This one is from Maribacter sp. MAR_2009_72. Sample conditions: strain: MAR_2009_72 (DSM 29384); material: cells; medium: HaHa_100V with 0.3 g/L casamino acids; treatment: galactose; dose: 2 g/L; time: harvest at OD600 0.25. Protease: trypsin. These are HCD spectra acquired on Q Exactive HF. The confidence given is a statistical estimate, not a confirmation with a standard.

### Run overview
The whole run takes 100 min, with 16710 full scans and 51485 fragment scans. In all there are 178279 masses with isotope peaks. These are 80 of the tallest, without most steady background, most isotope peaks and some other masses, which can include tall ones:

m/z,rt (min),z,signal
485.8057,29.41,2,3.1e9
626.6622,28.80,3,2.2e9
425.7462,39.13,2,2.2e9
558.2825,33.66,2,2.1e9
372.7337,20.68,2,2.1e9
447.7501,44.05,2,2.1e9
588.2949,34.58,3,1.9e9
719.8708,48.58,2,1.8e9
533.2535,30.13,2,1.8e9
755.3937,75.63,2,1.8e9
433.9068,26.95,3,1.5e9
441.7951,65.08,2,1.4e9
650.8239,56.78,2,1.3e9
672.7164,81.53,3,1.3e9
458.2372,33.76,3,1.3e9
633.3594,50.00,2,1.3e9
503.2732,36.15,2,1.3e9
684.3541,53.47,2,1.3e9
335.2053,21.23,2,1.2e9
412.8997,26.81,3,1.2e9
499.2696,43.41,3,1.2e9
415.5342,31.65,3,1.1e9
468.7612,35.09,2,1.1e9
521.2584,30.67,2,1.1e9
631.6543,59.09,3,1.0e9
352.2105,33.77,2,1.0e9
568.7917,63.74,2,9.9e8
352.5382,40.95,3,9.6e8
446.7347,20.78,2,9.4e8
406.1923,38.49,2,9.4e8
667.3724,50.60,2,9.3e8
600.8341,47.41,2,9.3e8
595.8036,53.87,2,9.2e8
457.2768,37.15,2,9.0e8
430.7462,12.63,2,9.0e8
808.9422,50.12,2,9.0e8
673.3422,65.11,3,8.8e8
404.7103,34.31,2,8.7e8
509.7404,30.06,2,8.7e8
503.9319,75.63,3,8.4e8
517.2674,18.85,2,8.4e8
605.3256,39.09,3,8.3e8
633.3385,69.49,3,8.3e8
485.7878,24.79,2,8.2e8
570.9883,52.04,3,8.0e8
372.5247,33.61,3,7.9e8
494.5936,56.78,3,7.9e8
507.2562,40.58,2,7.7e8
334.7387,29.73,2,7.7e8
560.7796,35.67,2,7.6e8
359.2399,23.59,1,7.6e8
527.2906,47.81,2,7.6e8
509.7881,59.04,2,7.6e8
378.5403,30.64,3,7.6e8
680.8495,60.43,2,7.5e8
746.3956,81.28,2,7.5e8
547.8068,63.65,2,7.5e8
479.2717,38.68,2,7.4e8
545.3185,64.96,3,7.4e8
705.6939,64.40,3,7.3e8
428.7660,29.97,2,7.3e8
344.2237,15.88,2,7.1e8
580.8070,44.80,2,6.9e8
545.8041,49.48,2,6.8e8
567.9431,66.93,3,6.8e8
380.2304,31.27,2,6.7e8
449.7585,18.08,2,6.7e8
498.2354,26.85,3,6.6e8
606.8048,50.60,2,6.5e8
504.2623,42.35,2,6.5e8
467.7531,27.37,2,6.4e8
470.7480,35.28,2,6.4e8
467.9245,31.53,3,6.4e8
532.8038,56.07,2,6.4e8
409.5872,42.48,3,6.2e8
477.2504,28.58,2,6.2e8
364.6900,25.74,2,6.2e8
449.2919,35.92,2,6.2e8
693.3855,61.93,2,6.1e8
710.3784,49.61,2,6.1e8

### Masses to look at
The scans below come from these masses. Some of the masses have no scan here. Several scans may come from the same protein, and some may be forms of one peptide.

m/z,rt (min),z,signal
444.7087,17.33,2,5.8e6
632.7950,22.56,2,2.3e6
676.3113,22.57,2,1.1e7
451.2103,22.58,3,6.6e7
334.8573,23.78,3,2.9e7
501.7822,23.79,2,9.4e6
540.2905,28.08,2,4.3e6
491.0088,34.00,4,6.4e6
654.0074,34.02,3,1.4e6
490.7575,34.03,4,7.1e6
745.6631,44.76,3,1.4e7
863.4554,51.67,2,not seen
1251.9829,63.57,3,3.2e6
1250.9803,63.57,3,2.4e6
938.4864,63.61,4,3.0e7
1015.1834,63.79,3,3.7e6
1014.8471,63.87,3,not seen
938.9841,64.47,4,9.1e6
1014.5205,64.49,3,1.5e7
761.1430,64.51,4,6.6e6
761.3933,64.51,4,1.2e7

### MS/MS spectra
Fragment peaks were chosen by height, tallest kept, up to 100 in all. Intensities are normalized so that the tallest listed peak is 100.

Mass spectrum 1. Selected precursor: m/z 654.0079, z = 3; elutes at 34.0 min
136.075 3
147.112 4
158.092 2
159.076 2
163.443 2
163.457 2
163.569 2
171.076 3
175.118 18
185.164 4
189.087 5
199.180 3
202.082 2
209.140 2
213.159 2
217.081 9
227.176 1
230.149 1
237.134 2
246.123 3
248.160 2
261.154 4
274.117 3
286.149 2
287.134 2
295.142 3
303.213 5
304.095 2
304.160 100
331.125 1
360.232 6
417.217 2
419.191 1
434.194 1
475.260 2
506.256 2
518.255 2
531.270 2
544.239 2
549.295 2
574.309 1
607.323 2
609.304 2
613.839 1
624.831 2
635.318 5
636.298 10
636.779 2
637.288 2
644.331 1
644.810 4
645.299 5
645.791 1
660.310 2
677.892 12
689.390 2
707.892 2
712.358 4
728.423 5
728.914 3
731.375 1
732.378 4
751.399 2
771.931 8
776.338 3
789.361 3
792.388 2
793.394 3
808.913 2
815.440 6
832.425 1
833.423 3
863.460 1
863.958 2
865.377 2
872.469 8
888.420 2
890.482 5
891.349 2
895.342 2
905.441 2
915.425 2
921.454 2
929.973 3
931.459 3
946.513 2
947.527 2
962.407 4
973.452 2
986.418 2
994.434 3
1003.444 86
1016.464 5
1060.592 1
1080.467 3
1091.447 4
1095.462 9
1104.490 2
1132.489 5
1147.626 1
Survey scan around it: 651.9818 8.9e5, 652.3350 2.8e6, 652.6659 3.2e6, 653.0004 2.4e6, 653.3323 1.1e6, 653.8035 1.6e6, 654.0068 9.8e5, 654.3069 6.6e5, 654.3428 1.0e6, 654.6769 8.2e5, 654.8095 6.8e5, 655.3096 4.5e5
Peak annotations:
147.112  y1
303.213  y2
360.232  y3
475.260  y4
689.390  y6
677.892  y12^2+
728.423  y13^2+
771.931  y14^2+
815.440  y15^2+
872.469  y16^2+
929.973  y17^2+
217.081  b2
331.125  b3
863.460  y16-H2O^2+
863.958  y16-NH3^2+
189.087  a2
Matches:
1. TDNSSTPVRAELTLDGRK	high, 99%
Source protein: Gliding motility-associated protein GldM (SAMN05192540_0620, A0A1H4JWF0, Maribacter dokdonensis)

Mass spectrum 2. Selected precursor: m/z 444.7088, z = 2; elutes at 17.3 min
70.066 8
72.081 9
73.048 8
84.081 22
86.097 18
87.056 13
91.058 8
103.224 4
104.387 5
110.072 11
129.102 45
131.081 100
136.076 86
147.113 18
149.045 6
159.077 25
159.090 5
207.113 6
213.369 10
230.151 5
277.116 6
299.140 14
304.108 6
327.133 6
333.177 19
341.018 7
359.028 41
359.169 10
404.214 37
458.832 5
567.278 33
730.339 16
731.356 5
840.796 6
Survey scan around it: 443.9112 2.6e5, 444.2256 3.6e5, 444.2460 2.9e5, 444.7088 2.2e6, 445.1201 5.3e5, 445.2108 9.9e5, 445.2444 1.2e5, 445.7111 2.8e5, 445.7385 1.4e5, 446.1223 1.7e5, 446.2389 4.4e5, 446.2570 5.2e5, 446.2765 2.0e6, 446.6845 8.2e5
Peak annotations:
147.113  y1
333.177  y3
404.214  y4
567.278  y5
730.339  y6
159.077  b2
129.102  y1-H2O
131.081  a2
299.140  int(YY-CO)
327.133  int(YY)
84.081  immonium K-NH3
136.076  immonium Y
Matches:
1. SAYYAGEK	high, 99%
Source protein: Gliding motility-associated protein GldM (SAMN05192540_0620, A0A1H4JWF0, Maribacter dokdonensis)

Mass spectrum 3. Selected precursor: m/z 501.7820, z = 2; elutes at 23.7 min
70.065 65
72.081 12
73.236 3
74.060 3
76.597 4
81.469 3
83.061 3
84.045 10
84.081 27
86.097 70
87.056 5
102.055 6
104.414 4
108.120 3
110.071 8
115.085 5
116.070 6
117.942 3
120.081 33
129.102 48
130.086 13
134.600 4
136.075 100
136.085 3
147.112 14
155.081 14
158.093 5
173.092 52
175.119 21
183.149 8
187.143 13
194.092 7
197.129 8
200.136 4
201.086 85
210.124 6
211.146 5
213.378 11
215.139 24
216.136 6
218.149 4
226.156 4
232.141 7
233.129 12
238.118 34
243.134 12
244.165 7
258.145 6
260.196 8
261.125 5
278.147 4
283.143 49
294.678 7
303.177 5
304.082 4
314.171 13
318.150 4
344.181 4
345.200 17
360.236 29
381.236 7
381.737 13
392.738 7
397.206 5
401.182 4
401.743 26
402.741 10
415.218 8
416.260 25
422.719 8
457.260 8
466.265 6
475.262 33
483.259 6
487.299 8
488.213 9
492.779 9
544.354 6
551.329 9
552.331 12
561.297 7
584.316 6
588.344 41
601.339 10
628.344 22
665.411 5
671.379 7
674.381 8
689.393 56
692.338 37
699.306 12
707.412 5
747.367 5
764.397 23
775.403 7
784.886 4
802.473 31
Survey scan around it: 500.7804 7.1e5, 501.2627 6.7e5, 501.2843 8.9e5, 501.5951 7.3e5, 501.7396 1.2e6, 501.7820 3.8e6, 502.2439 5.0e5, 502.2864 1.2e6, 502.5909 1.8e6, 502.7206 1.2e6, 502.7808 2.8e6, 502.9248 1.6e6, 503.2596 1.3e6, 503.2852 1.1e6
Relative to scan 1, the neutral mass is about 957.45 Da lighter. Shared peaks include that scan's y1, y3, y4 and y6.
Peak annotations:
147.112  y1
360.236  y3
475.262  y4
588.344  y5
294.678  y5^2+
689.393  y6
345.200  y6^2+
802.473  y7
401.743  y7^2+
466.265  y8^2+
201.086  b2
314.171  b3
415.218  b4
129.102  y1-H2O
130.086  y1-NH3
671.379  y6-H2O
392.738  y7-H2O^2+
397.206  b4-H2O
173.092  a2
492.779  precursor-H2O^2+
344.181  int(ELT)
74.060  immonium T
84.045  immonium E-H2O
84.081  immonium K-NH3
86.097  immonium L/I
102.055  immonium E
Matches:
1. AELTLDGRK	high, 99%
Source protein: Gliding motility-associated protein GldM (SAMN05192540_0620, A0A1H4JWF0, Maribacter dokdonensis)

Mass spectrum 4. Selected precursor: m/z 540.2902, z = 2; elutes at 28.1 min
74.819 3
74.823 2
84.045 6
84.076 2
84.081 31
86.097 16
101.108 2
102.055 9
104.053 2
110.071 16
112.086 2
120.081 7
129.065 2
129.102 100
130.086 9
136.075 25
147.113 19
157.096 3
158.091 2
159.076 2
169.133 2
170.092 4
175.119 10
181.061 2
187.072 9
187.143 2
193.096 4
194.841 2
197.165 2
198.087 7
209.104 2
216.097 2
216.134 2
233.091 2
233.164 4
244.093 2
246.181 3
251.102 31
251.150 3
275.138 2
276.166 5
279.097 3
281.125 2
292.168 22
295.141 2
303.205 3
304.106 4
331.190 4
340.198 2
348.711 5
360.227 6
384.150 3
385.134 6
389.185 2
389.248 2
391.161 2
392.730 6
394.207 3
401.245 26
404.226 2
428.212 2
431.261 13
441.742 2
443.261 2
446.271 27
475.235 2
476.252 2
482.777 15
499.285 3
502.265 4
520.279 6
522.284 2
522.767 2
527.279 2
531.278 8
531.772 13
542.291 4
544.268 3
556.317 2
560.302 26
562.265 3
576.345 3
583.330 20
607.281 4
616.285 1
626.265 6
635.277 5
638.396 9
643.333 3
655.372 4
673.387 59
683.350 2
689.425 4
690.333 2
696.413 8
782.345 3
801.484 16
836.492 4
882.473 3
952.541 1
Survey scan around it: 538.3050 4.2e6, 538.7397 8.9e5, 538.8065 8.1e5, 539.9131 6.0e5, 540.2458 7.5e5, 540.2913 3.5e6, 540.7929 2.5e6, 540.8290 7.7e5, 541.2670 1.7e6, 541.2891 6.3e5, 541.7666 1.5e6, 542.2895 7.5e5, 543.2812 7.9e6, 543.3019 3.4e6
Peak annotations:
147.113  y1
246.181  y2
303.205  y3
360.227  y4
431.261  y5
216.134  y5^2+
560.302  y6
673.387  y7
801.484  y8
401.245  y8^2+
482.777  y9^2+
279.097  b2
520.279  b4
129.102  y1-H2O
130.086  y1-NH3
542.291  y6-H2O
655.372  y7-H2O
392.730  y8-NH3^2+
502.265  b4-H2O
251.102  a2
531.772  precursor-NH3^2+
129.065  int(AG)
157.096  int(GV)
292.168  int(YK)
84.045  immonium E-H2O
84.081  immonium K-NH3
86.097  immonium L/I
101.108  immonium K
102.055  immonium E
136.075  immonium Y
Matches:
1. DYKLEAGGVK	high, 99%
Source protein: Gliding motility-associated protein GldM (SAMN05192540_0620, A0A1H4JWF0, Maribacter dokdonensis)

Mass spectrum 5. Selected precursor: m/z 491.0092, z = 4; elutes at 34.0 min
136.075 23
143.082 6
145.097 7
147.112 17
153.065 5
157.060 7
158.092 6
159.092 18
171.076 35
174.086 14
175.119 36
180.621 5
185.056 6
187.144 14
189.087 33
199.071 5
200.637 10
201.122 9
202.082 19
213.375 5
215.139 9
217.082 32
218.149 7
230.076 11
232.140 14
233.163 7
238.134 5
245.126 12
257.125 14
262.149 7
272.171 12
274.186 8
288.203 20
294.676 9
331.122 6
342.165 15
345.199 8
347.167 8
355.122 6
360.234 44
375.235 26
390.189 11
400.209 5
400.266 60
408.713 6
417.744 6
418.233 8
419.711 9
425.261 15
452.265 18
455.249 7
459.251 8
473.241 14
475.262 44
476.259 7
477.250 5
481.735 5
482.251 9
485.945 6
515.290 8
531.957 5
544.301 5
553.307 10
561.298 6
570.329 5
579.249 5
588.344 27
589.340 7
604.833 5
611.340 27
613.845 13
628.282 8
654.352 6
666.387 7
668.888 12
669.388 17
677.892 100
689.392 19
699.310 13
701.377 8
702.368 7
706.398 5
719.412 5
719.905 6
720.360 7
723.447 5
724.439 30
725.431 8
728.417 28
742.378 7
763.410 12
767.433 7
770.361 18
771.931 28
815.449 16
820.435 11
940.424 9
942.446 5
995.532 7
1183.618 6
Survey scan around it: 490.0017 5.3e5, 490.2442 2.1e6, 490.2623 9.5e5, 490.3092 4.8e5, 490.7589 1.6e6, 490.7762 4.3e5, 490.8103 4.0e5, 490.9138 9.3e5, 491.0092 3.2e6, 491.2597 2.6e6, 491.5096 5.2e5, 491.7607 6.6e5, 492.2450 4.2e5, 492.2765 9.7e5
Peak annotations:
147.112  y1
360.234  y3
180.621  y3^2+
475.262  y4
238.134  y4^2+
159.092  y4^3+
588.344  y5
294.676  y5^2+
689.392  y6
345.199  y6^2+
677.892  y12^2+
452.265  y12^3+
728.417  y13^2+
485.945  y13^3+
771.931  y14^2+
815.449  y15^2+
217.082  b2
331.122  b3
570.329  y5-H2O
668.888  y12-H2O^2+
719.412  y13-H2O^2+
719.905  y13-NH3^2+
199.071  b2-H2O
189.087  a2
553.307  int(PVRAE)
666.387  int(PVRAEL)
669.388  y12-H2O^2+ isotope
Matches:
1. TDNSSTPVRAELTLDGRK via the M+1 peak	high, 99%
Source protein: Gliding motility-associated protein GldM (SAMN05192540_0620, A0A1H4JWF0, Maribacter dokdonensis)

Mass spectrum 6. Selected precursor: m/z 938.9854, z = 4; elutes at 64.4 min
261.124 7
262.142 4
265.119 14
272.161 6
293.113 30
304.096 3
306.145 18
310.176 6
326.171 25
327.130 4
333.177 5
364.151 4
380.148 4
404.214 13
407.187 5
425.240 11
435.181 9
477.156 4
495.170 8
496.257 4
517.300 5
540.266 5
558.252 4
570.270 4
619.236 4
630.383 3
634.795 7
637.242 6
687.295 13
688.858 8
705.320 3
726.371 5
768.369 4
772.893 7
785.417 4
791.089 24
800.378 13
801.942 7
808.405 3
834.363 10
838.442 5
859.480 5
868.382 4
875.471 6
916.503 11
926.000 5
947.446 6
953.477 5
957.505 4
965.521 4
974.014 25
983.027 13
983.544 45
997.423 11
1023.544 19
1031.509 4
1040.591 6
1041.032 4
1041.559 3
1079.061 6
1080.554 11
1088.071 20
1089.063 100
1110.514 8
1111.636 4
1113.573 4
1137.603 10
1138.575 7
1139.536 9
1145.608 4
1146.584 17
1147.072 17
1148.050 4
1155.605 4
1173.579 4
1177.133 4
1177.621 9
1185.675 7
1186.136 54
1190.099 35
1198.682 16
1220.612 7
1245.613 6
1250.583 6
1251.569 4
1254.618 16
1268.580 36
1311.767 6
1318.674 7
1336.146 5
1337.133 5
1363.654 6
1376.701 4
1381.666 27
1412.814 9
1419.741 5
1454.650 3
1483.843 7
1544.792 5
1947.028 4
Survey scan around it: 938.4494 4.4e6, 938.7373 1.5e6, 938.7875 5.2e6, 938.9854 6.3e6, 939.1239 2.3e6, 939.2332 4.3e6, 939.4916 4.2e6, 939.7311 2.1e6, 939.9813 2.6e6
Peak annotations:
262.142  y2
333.177  y3
404.214  y4
517.300  y5
630.383  y6
983.544  y10
1198.682  y12
1311.767  y13
1412.814  y14
1483.843  y15
859.480  y17^2+
916.503  y18^2+
1947.028  y19
974.014  y19^2+
1023.544  y20^2+
1088.071  y21^2+
1137.603  y22^2+
1186.136  y23^2+
791.089  y23^3+
272.161  b3
838.442  b7
953.477  b8
1139.536  b10
570.270  b10^2+
1268.580  b11
634.795  b11^2+
1381.666  b12
1079.061  y21-H2O^2+
1177.133  y23-H2O^2+
1177.621  y23-NH3^2+
1250.583  b11-H2O
1363.654  b12-H2O
306.145  int(SFA)
326.171  int(PVE)
425.240  int(PVEV)
540.266  int(PVEVN[+0.9840])
Matches:
1. GTIYFKQDGEEIPVEVN[+0.9840]NSFATISKPNAALIAADK via the M+1 peak	medium, 80%
2. GTIYFKQDGEEIPVEVNN[+0.9840]SFATISKPNAALIAADK via the M+1 peak	very low, 10%
Source protein: Gliding motility-associated protein GldM (SAMN05192540_0620, A0A1H4JWF0, Maribacter dokdonensis)

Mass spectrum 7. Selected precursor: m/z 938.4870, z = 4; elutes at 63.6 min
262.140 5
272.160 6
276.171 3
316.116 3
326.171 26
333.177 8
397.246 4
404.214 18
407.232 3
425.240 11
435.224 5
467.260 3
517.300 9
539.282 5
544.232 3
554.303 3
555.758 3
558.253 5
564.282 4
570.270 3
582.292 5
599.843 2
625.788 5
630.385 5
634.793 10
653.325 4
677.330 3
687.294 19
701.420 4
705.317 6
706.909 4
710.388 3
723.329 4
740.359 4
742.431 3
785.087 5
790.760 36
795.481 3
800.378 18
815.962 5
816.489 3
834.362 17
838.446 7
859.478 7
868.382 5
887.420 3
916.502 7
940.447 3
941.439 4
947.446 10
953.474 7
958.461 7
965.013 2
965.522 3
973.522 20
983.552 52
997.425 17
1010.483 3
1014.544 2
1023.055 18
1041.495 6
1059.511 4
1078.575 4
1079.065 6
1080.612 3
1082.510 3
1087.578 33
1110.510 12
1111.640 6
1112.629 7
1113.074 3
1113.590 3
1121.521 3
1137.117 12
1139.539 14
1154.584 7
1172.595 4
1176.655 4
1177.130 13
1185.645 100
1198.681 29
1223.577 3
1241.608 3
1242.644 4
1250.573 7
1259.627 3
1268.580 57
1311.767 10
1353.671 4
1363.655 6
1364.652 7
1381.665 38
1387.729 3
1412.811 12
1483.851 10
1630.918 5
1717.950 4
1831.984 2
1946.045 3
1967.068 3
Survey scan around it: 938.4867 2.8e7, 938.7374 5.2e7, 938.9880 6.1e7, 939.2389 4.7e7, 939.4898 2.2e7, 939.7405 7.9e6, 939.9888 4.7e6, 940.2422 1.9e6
Peak annotations:
262.140  y2
333.177  y3
404.214  y4
517.300  y5
630.385  y6
701.420  y7
983.552  y10
1111.640  y11
1198.681  y12
599.843  y12^2+
1311.767  y13
1412.811  y14
706.909  y14^2+
1483.851  y15
742.431  y15^2+
1630.918  y16
815.962  y16^2+
1717.950  y17
859.478  y17^2+
1831.984  y18
916.502  y18^2+
1946.045  y19
973.522  y19^2+
1023.055  y20^2+
1087.578  y21^2+
1137.117  y22^2+
1185.645  y23^2+
790.760  y23^3+
272.160  b3
435.224  b4
582.292  b5
710.388  b6
838.446  b7
953.474  b8
1139.539  b10
570.270  b10^2+
1268.580  b11
634.793  b11^2+
1381.665  b12
965.013  y19-NH3^2+
1014.544  y20-NH3^2+
1078.575  y21-H2O^2+
1079.065  y21-NH3^2+
1177.130  y23-NH3^2+
564.282  b5-H2O
1121.521  b10-H2O
1250.573  b11-H2O
625.788  b11-H2O^2+
1363.655  b12-H2O
407.232  a4
1353.671  a12
276.171  int(FK)
316.116  int(GEE)
326.171  int(PVE)
425.240  int(PVEV)
467.260  int(PNAAL)
539.282  int(PVEVN)
653.325  int(PVEVNN)
965.522  y19-NH3^2+ isotope
1364.652  b12-H2O isotope
Matches:
1. GTIYFKQDGEEIPVEVNNSFATISKPNAALIAADK	high, 99%
Source protein: Gliding motility-associated protein GldM (SAMN05192540_0620, A0A1H4JWF0, Maribacter dokdonensis)

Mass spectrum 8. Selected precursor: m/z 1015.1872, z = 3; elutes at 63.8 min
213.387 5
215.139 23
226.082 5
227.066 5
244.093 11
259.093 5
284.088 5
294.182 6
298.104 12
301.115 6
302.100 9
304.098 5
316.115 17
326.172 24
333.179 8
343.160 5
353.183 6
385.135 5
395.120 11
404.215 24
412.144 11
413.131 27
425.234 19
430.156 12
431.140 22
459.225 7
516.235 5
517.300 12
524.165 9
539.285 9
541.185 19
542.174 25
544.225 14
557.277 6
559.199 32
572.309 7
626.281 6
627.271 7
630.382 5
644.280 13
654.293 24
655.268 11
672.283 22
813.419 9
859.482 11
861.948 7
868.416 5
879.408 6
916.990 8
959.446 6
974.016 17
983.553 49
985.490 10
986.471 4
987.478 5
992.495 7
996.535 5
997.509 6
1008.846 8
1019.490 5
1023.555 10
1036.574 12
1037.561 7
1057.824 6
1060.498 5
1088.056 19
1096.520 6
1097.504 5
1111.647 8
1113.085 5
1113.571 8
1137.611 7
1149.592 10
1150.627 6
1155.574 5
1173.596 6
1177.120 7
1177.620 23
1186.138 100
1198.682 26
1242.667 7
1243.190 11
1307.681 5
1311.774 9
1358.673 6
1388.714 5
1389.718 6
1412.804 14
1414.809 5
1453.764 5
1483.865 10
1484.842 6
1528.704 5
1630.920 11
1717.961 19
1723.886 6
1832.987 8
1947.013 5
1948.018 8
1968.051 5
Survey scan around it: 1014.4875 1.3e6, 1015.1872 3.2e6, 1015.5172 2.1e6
Peak annotations:
333.179  y3
404.215  y4
517.300  y5
630.382  y6
983.553  y10
1111.647  y11
1198.682  y12
1311.774  y13
1412.804  y14
1483.865  y15
1630.920  y16
1717.961  y17
859.482  y17^2+
1832.987  y18
916.990  y18^2+
1947.013  y19
974.016  y19^2+
1023.555  y20^2+
1088.056  y21^2+
1137.611  y22^2+
1186.138  y23^2+
1242.667  y24^2+
244.093  b2
301.115  b3
430.156  b4
559.199  b5
672.283  b6
868.416  b8
1096.520  b10
1177.120  y23-H2O^2+
1177.620  y23-NH3^2+
226.082  b2-H2O
227.066  b2-NH3
284.088  b3-NH3
412.144  b4-H2O
413.131  b4-NH3
541.185  b5-H2O
542.174  b5-NH3
655.268  b6-NH3
1008.846  precursor-H2O^3+
215.139  int(TI)
259.093  int(EE)
298.104  int(GEE-H2O)
302.100  int(DGE)
316.115  int(GEE)
326.172  int(PVE)
343.160  int(EVN)
431.140  int(DGEE)
539.285  int(PVEVN)
1948.018  y19 isotope
Matches:
1. QDGEEIPVEVNN[+0.9840]SFATISKPNAALIAADK via the M+1 peak	fairly high, 85%
2. QDGEEIPVEVN[+0.9840]NSFATISKPNAALIAADK via the M+1 peak	very low, 5%
Source protein: Gliding motility-associated protein GldM (SAMN05192540_0620, A0A1H4JWF0, Maribacter dokdonensis)

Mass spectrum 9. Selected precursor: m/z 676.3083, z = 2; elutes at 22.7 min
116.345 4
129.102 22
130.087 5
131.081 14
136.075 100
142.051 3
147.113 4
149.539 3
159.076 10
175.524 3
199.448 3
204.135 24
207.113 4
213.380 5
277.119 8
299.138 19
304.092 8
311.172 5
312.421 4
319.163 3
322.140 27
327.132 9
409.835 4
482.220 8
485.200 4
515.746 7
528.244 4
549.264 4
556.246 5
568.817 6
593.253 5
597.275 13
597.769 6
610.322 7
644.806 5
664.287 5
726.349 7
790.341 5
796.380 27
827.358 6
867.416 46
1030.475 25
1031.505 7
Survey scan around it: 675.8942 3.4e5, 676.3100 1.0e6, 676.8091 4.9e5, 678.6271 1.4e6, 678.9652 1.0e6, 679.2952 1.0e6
Relative to scan 2, the neutral mass is about 463.20 Da heavier. The peaks in common include that scan's b2 and y1. Shifted by that mass: scan 2's y3 to 796.380 (y7 here), y4 to 867.416 (y8 here), y5 to 1030.475 (y9 here).
Peak annotations:
147.113  y1
204.135  y2
319.163  y3
482.220  y4
610.322  y5
796.380  y7
867.416  y8
1030.475  y9
515.746  y9^2+
597.275  y10^2+
159.076  b2
322.140  b3
485.200  b4
556.246  b5
129.102  y1-H2O
130.087  y1-NH3
131.081  a2
528.244  a5
299.138  int(YY-CO)
327.132  int(YY)
136.075  immonium Y
Matches:
1. SAYYAGEKYDGK	fairly high, 90%
Source protein: Gliding motility-associated protein GldM (SAMN05192540_0620, A0A1H4JWF0, Maribacter dokdonensis)

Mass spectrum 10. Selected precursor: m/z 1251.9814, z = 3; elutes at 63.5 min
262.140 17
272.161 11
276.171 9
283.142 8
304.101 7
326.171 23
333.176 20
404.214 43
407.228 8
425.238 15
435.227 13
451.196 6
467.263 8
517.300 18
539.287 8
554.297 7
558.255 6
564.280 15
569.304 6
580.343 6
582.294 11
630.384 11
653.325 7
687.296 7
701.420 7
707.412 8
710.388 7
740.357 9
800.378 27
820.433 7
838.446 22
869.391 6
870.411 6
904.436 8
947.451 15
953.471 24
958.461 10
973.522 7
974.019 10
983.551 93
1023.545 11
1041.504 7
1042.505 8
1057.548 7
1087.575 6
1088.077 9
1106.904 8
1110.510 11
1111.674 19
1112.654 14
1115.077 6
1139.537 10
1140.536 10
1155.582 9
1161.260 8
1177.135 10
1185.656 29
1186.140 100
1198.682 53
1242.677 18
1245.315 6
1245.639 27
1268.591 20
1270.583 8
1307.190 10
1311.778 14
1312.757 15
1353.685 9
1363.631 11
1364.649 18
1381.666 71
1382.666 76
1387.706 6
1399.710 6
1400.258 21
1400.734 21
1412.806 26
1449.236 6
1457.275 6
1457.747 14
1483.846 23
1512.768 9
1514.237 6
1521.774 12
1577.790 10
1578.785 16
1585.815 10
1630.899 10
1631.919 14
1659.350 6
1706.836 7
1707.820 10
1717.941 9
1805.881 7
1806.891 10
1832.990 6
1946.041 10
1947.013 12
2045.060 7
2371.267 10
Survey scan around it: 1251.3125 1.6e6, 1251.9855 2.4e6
Peak annotations:
262.140  y2
333.176  y3
404.214  y4
517.300  y5
630.384  y6
701.420  y7
983.551  y10
1198.682  y12
1311.778  y13
1412.806  y14
1483.846  y15
1630.899  y16
1717.941  y17
1832.990  y18
1947.013  y19
974.019  y19^2+
1023.545  y20^2+
1088.077  y21^2+
2371.267  y23
1186.140  y23^2+
1242.677  y24^2+
1307.190  y25^2+
1457.747  y28^2+
1521.774  y29^2+
1585.815  y30^2+
1659.350  y31^2+
272.161  b3
435.227  b4
582.294  b5
710.388  b6
838.446  b7
953.471  b8
1139.537  b10
1268.591  b11
1381.666  b12
1577.790  b14
1706.836  b15
1805.881  b16
1177.135  y23-H2O^2+
1449.236  y28-NH3^2+
1512.768  y29-H2O^2+
564.280  b5-H2O
820.433  b7-H2O
1363.631  b12-H2O
1364.649  b12-NH3
407.228  a4
554.297  a5
1245.315  precursor-H2O^3+
1245.639  precursor-NH3^3+
276.171  int(FK)
283.142  int(PNA)
326.171  int(PVE)
425.238  int(PVEV)
467.263  int(PNAAL)
539.287  int(PVEVN)
580.343  int(PNAALI)
1140.536  b10 isotope
1382.666  b12 isotope
1578.785  b14 isotope
1806.891  b16 isotope
Matches:
1. GTIYFKQDGEEIPVEVNN[+0.9840]SFATISKPNAALIAADK via the M+2 peak	medium, 70%
2. GTIYFKQDGEEIPVEVN[+0.9840]NSFATISKPNAALIAADK via the M+2 peak	very low, 20%
Source protein: Gliding motility-associated protein GldM (SAMN05192540_0620, A0A1H4JWF0, Maribacter dokdonensis)

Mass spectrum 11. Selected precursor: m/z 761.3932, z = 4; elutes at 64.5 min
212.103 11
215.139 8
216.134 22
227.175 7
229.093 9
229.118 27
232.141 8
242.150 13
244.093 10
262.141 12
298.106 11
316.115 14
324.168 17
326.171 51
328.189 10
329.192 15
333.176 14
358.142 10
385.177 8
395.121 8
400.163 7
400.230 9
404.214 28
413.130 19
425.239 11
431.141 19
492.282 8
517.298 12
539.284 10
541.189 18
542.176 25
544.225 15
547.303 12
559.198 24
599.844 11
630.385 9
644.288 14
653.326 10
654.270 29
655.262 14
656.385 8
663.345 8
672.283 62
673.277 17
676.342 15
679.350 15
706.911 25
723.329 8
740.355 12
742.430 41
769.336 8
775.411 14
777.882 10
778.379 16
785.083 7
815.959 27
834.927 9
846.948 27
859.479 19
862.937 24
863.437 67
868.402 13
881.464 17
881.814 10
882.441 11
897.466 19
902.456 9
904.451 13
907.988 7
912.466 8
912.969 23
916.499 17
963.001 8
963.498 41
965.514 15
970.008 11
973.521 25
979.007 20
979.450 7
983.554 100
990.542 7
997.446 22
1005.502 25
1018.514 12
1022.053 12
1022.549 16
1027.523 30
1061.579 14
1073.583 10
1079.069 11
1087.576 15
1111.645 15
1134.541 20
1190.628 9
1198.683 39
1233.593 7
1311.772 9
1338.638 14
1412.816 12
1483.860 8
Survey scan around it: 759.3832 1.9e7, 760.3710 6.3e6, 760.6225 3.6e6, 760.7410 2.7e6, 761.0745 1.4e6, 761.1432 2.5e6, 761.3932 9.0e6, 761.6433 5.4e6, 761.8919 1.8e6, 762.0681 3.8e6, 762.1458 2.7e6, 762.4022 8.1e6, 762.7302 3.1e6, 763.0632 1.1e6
Peak annotations:
262.141  y2
333.176  y3
404.214  y4
517.298  y5
630.385  y6
983.554  y10
492.282  y10^2+
1111.645  y11
1198.683  y12
599.844  y12^2+
400.230  y12^3+
1311.772  y13
656.385  y13^2+
1412.816  y14
706.911  y14^2+
1483.860  y15
742.430  y15^2+
815.959  y16^2+
859.479  y17^2+
916.499  y18^2+
973.521  y19^2+
1087.576  y21^2+
244.093  b2
559.198  b5
672.283  b6
769.336  b7
868.402  b8
997.446  b9
907.988  y18-NH3^2+
1079.069  y21-NH3^2+
413.130  b4-NH3
541.189  b5-H2O
542.176  b5-NH3
654.270  b6-H2O
655.262  b6-NH3
979.450  b9-H2O
644.288  a6
212.103  int(PN)
215.139  int(TI)
216.134  int(SK)
227.175  int(LI)
229.093  int(NN)
229.118  int(VE)
298.106  int(GEE-H2O)
316.115  int(GEE)
326.171  int(PVE)
328.189  int(VEV)
425.239  int(PVEV)
431.141  int(DGEE)
539.284  int(PVEVN)
653.326  int(PVEVNN)
Matches:
1. QDGEEIPVEVNNSFATISKPNAALIAADK via the M+1 peak	high, 99%
Source protein: Gliding motility-associated protein GldM (SAMN05192540_0620, A0A1H4JWF0, Maribacter dokdonensis)

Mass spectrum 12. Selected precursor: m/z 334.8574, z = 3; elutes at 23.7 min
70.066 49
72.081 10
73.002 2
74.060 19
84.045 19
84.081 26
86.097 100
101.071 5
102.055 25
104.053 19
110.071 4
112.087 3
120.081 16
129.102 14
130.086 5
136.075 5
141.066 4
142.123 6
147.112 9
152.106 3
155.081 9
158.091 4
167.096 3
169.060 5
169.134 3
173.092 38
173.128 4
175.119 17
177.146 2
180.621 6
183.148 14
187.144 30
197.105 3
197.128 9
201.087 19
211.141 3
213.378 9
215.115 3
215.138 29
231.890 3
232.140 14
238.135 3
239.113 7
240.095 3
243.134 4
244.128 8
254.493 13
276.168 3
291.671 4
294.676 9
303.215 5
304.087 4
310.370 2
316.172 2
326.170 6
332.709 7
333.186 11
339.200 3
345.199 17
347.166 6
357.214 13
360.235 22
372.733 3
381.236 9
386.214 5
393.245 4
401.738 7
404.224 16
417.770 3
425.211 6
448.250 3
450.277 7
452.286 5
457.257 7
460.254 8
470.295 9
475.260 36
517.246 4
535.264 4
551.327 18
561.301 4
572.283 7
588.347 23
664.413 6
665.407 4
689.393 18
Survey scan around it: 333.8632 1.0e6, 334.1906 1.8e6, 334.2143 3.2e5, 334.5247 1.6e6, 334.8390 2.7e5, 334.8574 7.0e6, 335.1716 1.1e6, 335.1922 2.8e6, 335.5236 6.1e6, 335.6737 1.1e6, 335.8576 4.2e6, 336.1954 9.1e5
Same neutral mass as scan 3, at another charge and at about the same time. The peaks in common include scan 3's y1, y3, y4, y5, y5^2+, y6, y6^2+ and y7^2+.
Peak annotations:
147.112  y1
74.060  y1^2+
303.215  y2
360.235  y3
180.621  y3^2+
475.260  y4
238.135  y4^2+
588.347  y5
294.676  y5^2+
689.393  y6
345.199  y6^2+
401.738  y7^2+
201.087  b2
129.102  y1-H2O
130.086  y1-NH3
457.257  y4-H2O
173.092  a2
84.045  immonium E-H2O
84.081  immonium K-NH3
86.097  immonium L/I
102.055  immonium E
112.087  immonium R-NH3
Matches:
1. AELTLDGRK	high, 99%
Source protein: Gliding motility-associated protein GldM (SAMN05192540_0620, A0A1H4JWF0, Maribacter dokdonensis)
Probable second peptide in the scan: KDIIMATGR (3+), giving y1 175.119, y2 232.140, b2 244.128, y3 333.186, b3 357.214, y4 404.224, b4 470.295, y5 535.264

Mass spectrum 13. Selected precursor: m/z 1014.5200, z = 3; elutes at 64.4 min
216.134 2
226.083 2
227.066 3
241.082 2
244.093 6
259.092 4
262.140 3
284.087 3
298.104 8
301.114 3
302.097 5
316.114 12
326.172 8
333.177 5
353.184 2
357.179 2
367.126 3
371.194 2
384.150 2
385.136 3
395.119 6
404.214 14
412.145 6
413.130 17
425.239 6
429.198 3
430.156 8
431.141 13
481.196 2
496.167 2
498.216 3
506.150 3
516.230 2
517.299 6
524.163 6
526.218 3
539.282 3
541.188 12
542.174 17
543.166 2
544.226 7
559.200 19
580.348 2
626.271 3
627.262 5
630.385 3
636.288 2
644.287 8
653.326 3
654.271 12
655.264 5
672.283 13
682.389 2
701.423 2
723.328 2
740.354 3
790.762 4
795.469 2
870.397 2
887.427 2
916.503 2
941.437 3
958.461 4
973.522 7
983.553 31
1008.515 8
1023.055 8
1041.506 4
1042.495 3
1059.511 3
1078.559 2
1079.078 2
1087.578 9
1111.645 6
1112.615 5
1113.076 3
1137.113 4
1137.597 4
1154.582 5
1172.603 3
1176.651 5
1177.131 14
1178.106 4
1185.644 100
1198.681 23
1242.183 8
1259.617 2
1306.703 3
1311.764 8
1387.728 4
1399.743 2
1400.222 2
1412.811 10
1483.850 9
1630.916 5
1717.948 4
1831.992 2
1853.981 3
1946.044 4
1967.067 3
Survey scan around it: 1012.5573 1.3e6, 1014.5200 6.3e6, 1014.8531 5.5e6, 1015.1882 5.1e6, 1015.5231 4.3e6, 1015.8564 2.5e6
Compared with scan 7, this peptide measures about 709.38 Da lighter. Recurring here: that scan's y18, y18^2+, y19, y19^2+, y20^2+, y21^2+, y22^2+ and y23^2+. Shifted by that mass: scan 7's b8 to 244.093 (b2 here), b10 to 430.156 (b4 here), b11 to 559.200 (b5 here), b12 to 672.283 (b6 here).
Peak annotations:
262.140  y2
333.177  y3
404.214  y4
517.299  y5
630.385  y6
701.423  y7
983.553  y10
1111.645  y11
1198.681  y12
1311.764  y13
1412.811  y14
1483.850  y15
1630.916  y16
1717.948  y17
1831.992  y18
916.503  y18^2+
1946.044  y19
973.522  y19^2+
1023.055  y20^2+
1087.578  y21^2+
1137.113  y22^2+
1185.644  y23^2+
1242.183  y24^2+
1306.703  y25^2+
1399.743  y27^2+
244.093  b2
301.114  b3
430.156  b4
559.200  b5
672.283  b6
1177.131  y23-NH3^2+
226.083  b2-H2O
227.066  b2-NH3
284.087  b3-NH3
412.145  b4-H2O
413.130  b4-NH3
541.188  b5-H2O
542.174  b5-NH3
654.271  b6-H2O
655.264  b6-NH3
644.287  a6
1008.515  precursor-H2O^3+
216.134  int(SK)
241.082  int(EE-H2O)
259.092  int(EE)
298.104  int(GEE-H2O)
302.097  int(DGE)
316.114  int(GEE)
326.172  int(PVE)
371.194  int(IAAD)
425.239  int(PVEV)
429.198  int(GEEI)
431.141  int(DGEE)
539.282  int(PVEVN)
580.348  int(PNAALI)
653.326  int(PVEVNN)
Matches:
1. QDGEEIPVEVNNSFATISKPNAALIAADK	high, 99%
Source protein: Gliding motility-associated protein GldM (SAMN05192540_0620, A0A1H4JWF0, Maribacter dokdonensis)

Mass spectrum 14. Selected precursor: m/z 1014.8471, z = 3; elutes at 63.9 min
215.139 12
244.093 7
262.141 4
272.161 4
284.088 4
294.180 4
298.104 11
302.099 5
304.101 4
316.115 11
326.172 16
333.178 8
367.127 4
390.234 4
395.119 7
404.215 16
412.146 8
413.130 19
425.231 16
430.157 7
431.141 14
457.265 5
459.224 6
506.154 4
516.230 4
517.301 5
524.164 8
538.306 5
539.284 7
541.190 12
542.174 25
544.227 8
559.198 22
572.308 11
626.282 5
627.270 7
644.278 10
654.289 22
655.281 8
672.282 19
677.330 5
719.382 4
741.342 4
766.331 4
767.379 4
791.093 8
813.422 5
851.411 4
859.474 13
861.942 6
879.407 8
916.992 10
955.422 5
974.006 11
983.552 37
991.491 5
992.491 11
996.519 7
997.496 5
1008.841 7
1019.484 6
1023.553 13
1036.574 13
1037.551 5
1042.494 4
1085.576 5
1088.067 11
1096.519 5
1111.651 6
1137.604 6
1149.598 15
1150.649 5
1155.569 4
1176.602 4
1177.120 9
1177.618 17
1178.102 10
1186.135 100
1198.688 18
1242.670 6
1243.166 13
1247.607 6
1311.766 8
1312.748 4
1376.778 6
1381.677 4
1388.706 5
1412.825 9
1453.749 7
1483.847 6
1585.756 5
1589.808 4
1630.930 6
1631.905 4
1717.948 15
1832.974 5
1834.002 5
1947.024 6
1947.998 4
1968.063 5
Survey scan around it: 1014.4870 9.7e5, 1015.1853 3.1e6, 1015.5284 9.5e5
Relative to scan 13, the neutral mass is about 0.98 Da heavier. Shared peaks include scan 13's y10, y11, y12, y13, y14, y15, y16 and y17. Shifted by that mass, divided by the ion's charge: that scan's y18 to 1832.974, y18^2+ to 916.992, y19 to 1947.024, y19^2+ to 974.006, y20^2+ to 1023.553.
Peak annotations:
262.141  y2
333.178  y3
404.215  y4
517.301  y5
983.552  y10
1111.651  y11
1198.688  y12
1311.766  y13
1412.825  y14
1483.847  y15
1630.930  y16
1717.948  y17
859.474  y17^2+
1832.974  y18
916.992  y18^2+
1947.024  y19
974.006  y19^2+
1023.553  y20^2+
1088.067  y21^2+
1137.604  y22^2+
1186.135  y23^2+
1242.670  y24^2+
244.093  b2
430.157  b4
559.198  b5
672.282  b6
1096.519  b10
1177.120  y23-H2O^2+
1177.618  y23-NH3^2+
284.088  b3-NH3
412.146  b4-H2O
413.130  b4-NH3
541.190  b5-H2O
542.174  b5-NH3
1008.841  precursor-H2O^3+
215.139  int(TI)
298.104  int(GEE-H2O)
302.099  int(DGE)
316.115  int(GEE)
326.172  int(PVE)
431.141  int(DGEE)
539.284  int(PVEVN)
1243.166  y24^2+ isotope
Matches:
1. QDGEEIPVEVNN[+0.9840]SFATISKPNAALIAADK	high, 98%
Source protein: Gliding motility-associated protein GldM (SAMN05192540_0620, A0A1H4JWF0, Maribacter dokdonensis)

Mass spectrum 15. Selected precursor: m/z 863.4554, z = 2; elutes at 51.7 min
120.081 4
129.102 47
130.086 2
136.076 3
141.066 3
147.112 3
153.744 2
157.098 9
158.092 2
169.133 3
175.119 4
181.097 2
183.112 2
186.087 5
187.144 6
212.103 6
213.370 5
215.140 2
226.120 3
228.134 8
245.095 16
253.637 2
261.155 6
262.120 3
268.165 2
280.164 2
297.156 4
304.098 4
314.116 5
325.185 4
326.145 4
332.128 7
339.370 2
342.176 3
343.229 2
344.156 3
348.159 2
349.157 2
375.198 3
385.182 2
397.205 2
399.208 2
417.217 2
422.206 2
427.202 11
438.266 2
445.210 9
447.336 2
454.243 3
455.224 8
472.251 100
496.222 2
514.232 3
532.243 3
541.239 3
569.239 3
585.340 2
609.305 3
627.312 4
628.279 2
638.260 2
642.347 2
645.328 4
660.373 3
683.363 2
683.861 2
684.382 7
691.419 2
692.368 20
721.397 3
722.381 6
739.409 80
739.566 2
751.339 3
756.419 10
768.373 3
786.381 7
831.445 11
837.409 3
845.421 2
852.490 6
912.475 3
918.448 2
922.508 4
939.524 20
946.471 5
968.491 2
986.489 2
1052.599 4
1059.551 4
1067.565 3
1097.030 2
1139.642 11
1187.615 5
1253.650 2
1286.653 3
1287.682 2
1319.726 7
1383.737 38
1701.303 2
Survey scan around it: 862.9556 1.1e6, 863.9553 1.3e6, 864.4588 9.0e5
Peak annotations:
147.112  y1
261.155  y2
375.198  y3
472.251  y4
585.340  y5
642.347  y6
739.409  y7
852.490  y8
939.524  y9
1052.599  y10
1139.642  y11
1383.737  y13
692.368  y13^2+
157.098  b2
228.134  b3
342.176  b4
786.381  b8
986.489  b10
1253.650  b13
130.086  y1-NH3
454.243  y4-H2O
455.224  y4-NH3
722.381  y7-NH3
922.508  y9-NH3
1319.726  y13-CH4SO
660.373  y13-CH4SO^2+
683.363  y13-H2O^2+
683.861  y13-NH3^2+
422.206  b5-NH3
569.239  b6-NH3
768.373  b8-H2O
968.491  b10-H2O
129.102  a2
158.092  int(AN-CO)
186.087  int(AN)
212.103  int(NP)
245.095  int(PM[+15.9949])
268.165  int(IPG)
314.116  int(PM[+15.9949]S-H2O)
325.185  int(IPN)
326.145  int(PNN)
332.128  int(PM[+15.9949]S)
348.159  int(M[+15.9949]SI)
445.210  int(PM[+15.9949]SI)
532.243  int(PM[+15.9949]SIS)
645.328  int(PM[+15.9949]SISI)
Matches:
1. GVANPM[+15.9949]SISIPGIPNNK via the M+1 peak	high, 99%
Source protein: Gliding motility-associated protein GldM (SAMN05192540_0620, A0A1H4JWF0, Maribacter dokdonensis)

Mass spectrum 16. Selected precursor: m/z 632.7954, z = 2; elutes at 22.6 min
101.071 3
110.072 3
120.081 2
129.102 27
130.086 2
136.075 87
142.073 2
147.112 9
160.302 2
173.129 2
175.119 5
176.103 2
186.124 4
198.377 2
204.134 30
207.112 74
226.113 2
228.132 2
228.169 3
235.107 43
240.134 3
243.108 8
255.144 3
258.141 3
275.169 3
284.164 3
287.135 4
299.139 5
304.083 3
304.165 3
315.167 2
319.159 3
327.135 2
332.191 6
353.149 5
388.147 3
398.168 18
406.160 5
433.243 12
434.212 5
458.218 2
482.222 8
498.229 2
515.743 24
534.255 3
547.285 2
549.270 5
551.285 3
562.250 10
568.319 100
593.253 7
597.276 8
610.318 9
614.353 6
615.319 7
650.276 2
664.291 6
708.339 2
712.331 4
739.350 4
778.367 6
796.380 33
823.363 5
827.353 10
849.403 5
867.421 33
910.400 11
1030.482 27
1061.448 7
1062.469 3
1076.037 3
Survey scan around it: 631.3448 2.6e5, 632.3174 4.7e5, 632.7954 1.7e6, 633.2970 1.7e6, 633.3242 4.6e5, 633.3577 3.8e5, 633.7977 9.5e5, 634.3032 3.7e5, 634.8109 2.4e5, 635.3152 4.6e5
Relative to scan 9, the neutral mass is about 87.03 Da lighter. The two peak together, so the shorter may have broken off the longer in the ion source. Recurring here: scan 9's y3, y4, y5, y7, y8, y9, y9^2+ and y10^2+. Shifted by that mass: that scan's b3 to 235.107 (b2 here), b4 to 398.168 (b3 here).
Peak annotations:
147.112  y1
204.134  y2
319.159  y3
482.222  y4
610.318  y5
796.380  y7
867.421  y8
434.212  y8^2+
1030.482  y9
515.743  y9^2+
597.276  y10^2+
235.107  b2
398.168  b3
1061.448  b9
129.102  y1-H2O
130.086  y1-NH3
186.124  y2-H2O
778.367  y7-H2O
849.403  y8-H2O
207.112  a2
240.134  int(EK-H2O)
258.141  int(EK)
299.139  int(YY-CO)
315.167  int(GEK)
327.135  int(YY)
136.075  immonium Y
Matches:
1. AYYAGEKYDGK	high, 99%
Source protein: Gliding motility-associated protein GldM (SAMN05192540_0620, A0A1H4JWF0, Maribacter dokdonensis)

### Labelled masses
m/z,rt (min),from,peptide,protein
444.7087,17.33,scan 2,SAYYAGEK,Gliding motility-associated protein GldM (A0A1H4JWF0)
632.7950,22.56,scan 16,AYYAGEKYDGK,Gliding motility-associated protein GldM (A0A1H4JWF0)
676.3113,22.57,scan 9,SAYYAGEKYDGK,Gliding motility-associated protein GldM (A0A1H4JWF0)
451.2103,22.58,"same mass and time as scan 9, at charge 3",SAYYAGEKYDGK,Gliding motility-associated protein GldM (A0A1H4JWF0)
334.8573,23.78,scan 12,AELTLDGRK,Gliding motility-associated protein GldM (A0A1H4JWF0)
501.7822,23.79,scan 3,AELTLDGRK,Gliding motility-associated protein GldM (A0A1H4JWF0)
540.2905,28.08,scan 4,DYKLEAGGVK,Gliding motility-associated protein GldM (A0A1H4JWF0)
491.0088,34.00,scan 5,TDNSSTPVRAELTLDGRK via the M+1 peak,Gliding motility-associated protein GldM (A0A1H4JWF0)
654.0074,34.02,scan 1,TDNSSTPVRAELTLDGRK,Gliding motility-associated protein GldM (A0A1H4JWF0)
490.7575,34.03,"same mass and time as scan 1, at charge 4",TDNSSTPVRAELTLDGRK,Gliding motility-associated protein GldM (A0A1H4JWF0)
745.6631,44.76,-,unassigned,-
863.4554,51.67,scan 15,GVANPM[+15.9949]SISIPGIPNNK via the M+1 peak,Gliding motility-associated protein GldM (A0A1H4JWF0)
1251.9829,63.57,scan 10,GTIYFKQDGEEIPVEVNN[+0.9840]SFATISKPNAALIAADK via the M+2 peak (uncertain),Gliding motility-associated protein GldM (A0A1H4JWF0)
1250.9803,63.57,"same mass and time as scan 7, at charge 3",GTIYFKQDGEEIPVEVNNSFATISKPNAALIAADK,Gliding motility-associated protein GldM (A0A1H4JWF0)
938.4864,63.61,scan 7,GTIYFKQDGEEIPVEVNNSFATISKPNAALIAADK,Gliding motility-associated protein GldM (A0A1H4JWF0)
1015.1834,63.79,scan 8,QDGEEIPVEVNN[+0.9840]SFATISKPNAALIAADK via the M+1 peak,Gliding motility-associated protein GldM (A0A1H4JWF0)
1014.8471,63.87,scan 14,QDGEEIPVEVNN[+0.9840]SFATISKPNAALIAADK,Gliding motility-associated protein GldM (A0A1H4JWF0)
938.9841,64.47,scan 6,GTIYFKQDGEEIPVEVN[+0.9840]NSFATISKPNAALIAADK via the M+1 peak (uncertain),Gliding motility-associated protein GldM (A0A1H4JWF0)
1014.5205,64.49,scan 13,QDGEEIPVEVNNSFATISKPNAALIAADK,Gliding motility-associated protein GldM (A0A1H4JWF0)
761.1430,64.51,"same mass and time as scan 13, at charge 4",QDGEEIPVEVNNSFATISKPNAALIAADK,Gliding motility-associated protein GldM (A0A1H4JWF0)
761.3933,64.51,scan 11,QDGEEIPVEVNNSFATISKPNAALIAADK via the M+1 peak,Gliding motility-associated protein GldM (A0A1H4JWF0)

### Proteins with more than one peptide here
- Scans 1, 2, 3, 4, 5, 6, 7, 8, 9, 10, 11, 12, 13, 14, 15 and 16: 9 peptides of Gliding motility-associated protein GldM (SAMN05192540_0620, A0A1H4JWF0, Maribacter dokdonensis). These scans cover residues 240-251, 257-274, 280-289, 304-338 and 345-361 of its 519 residues.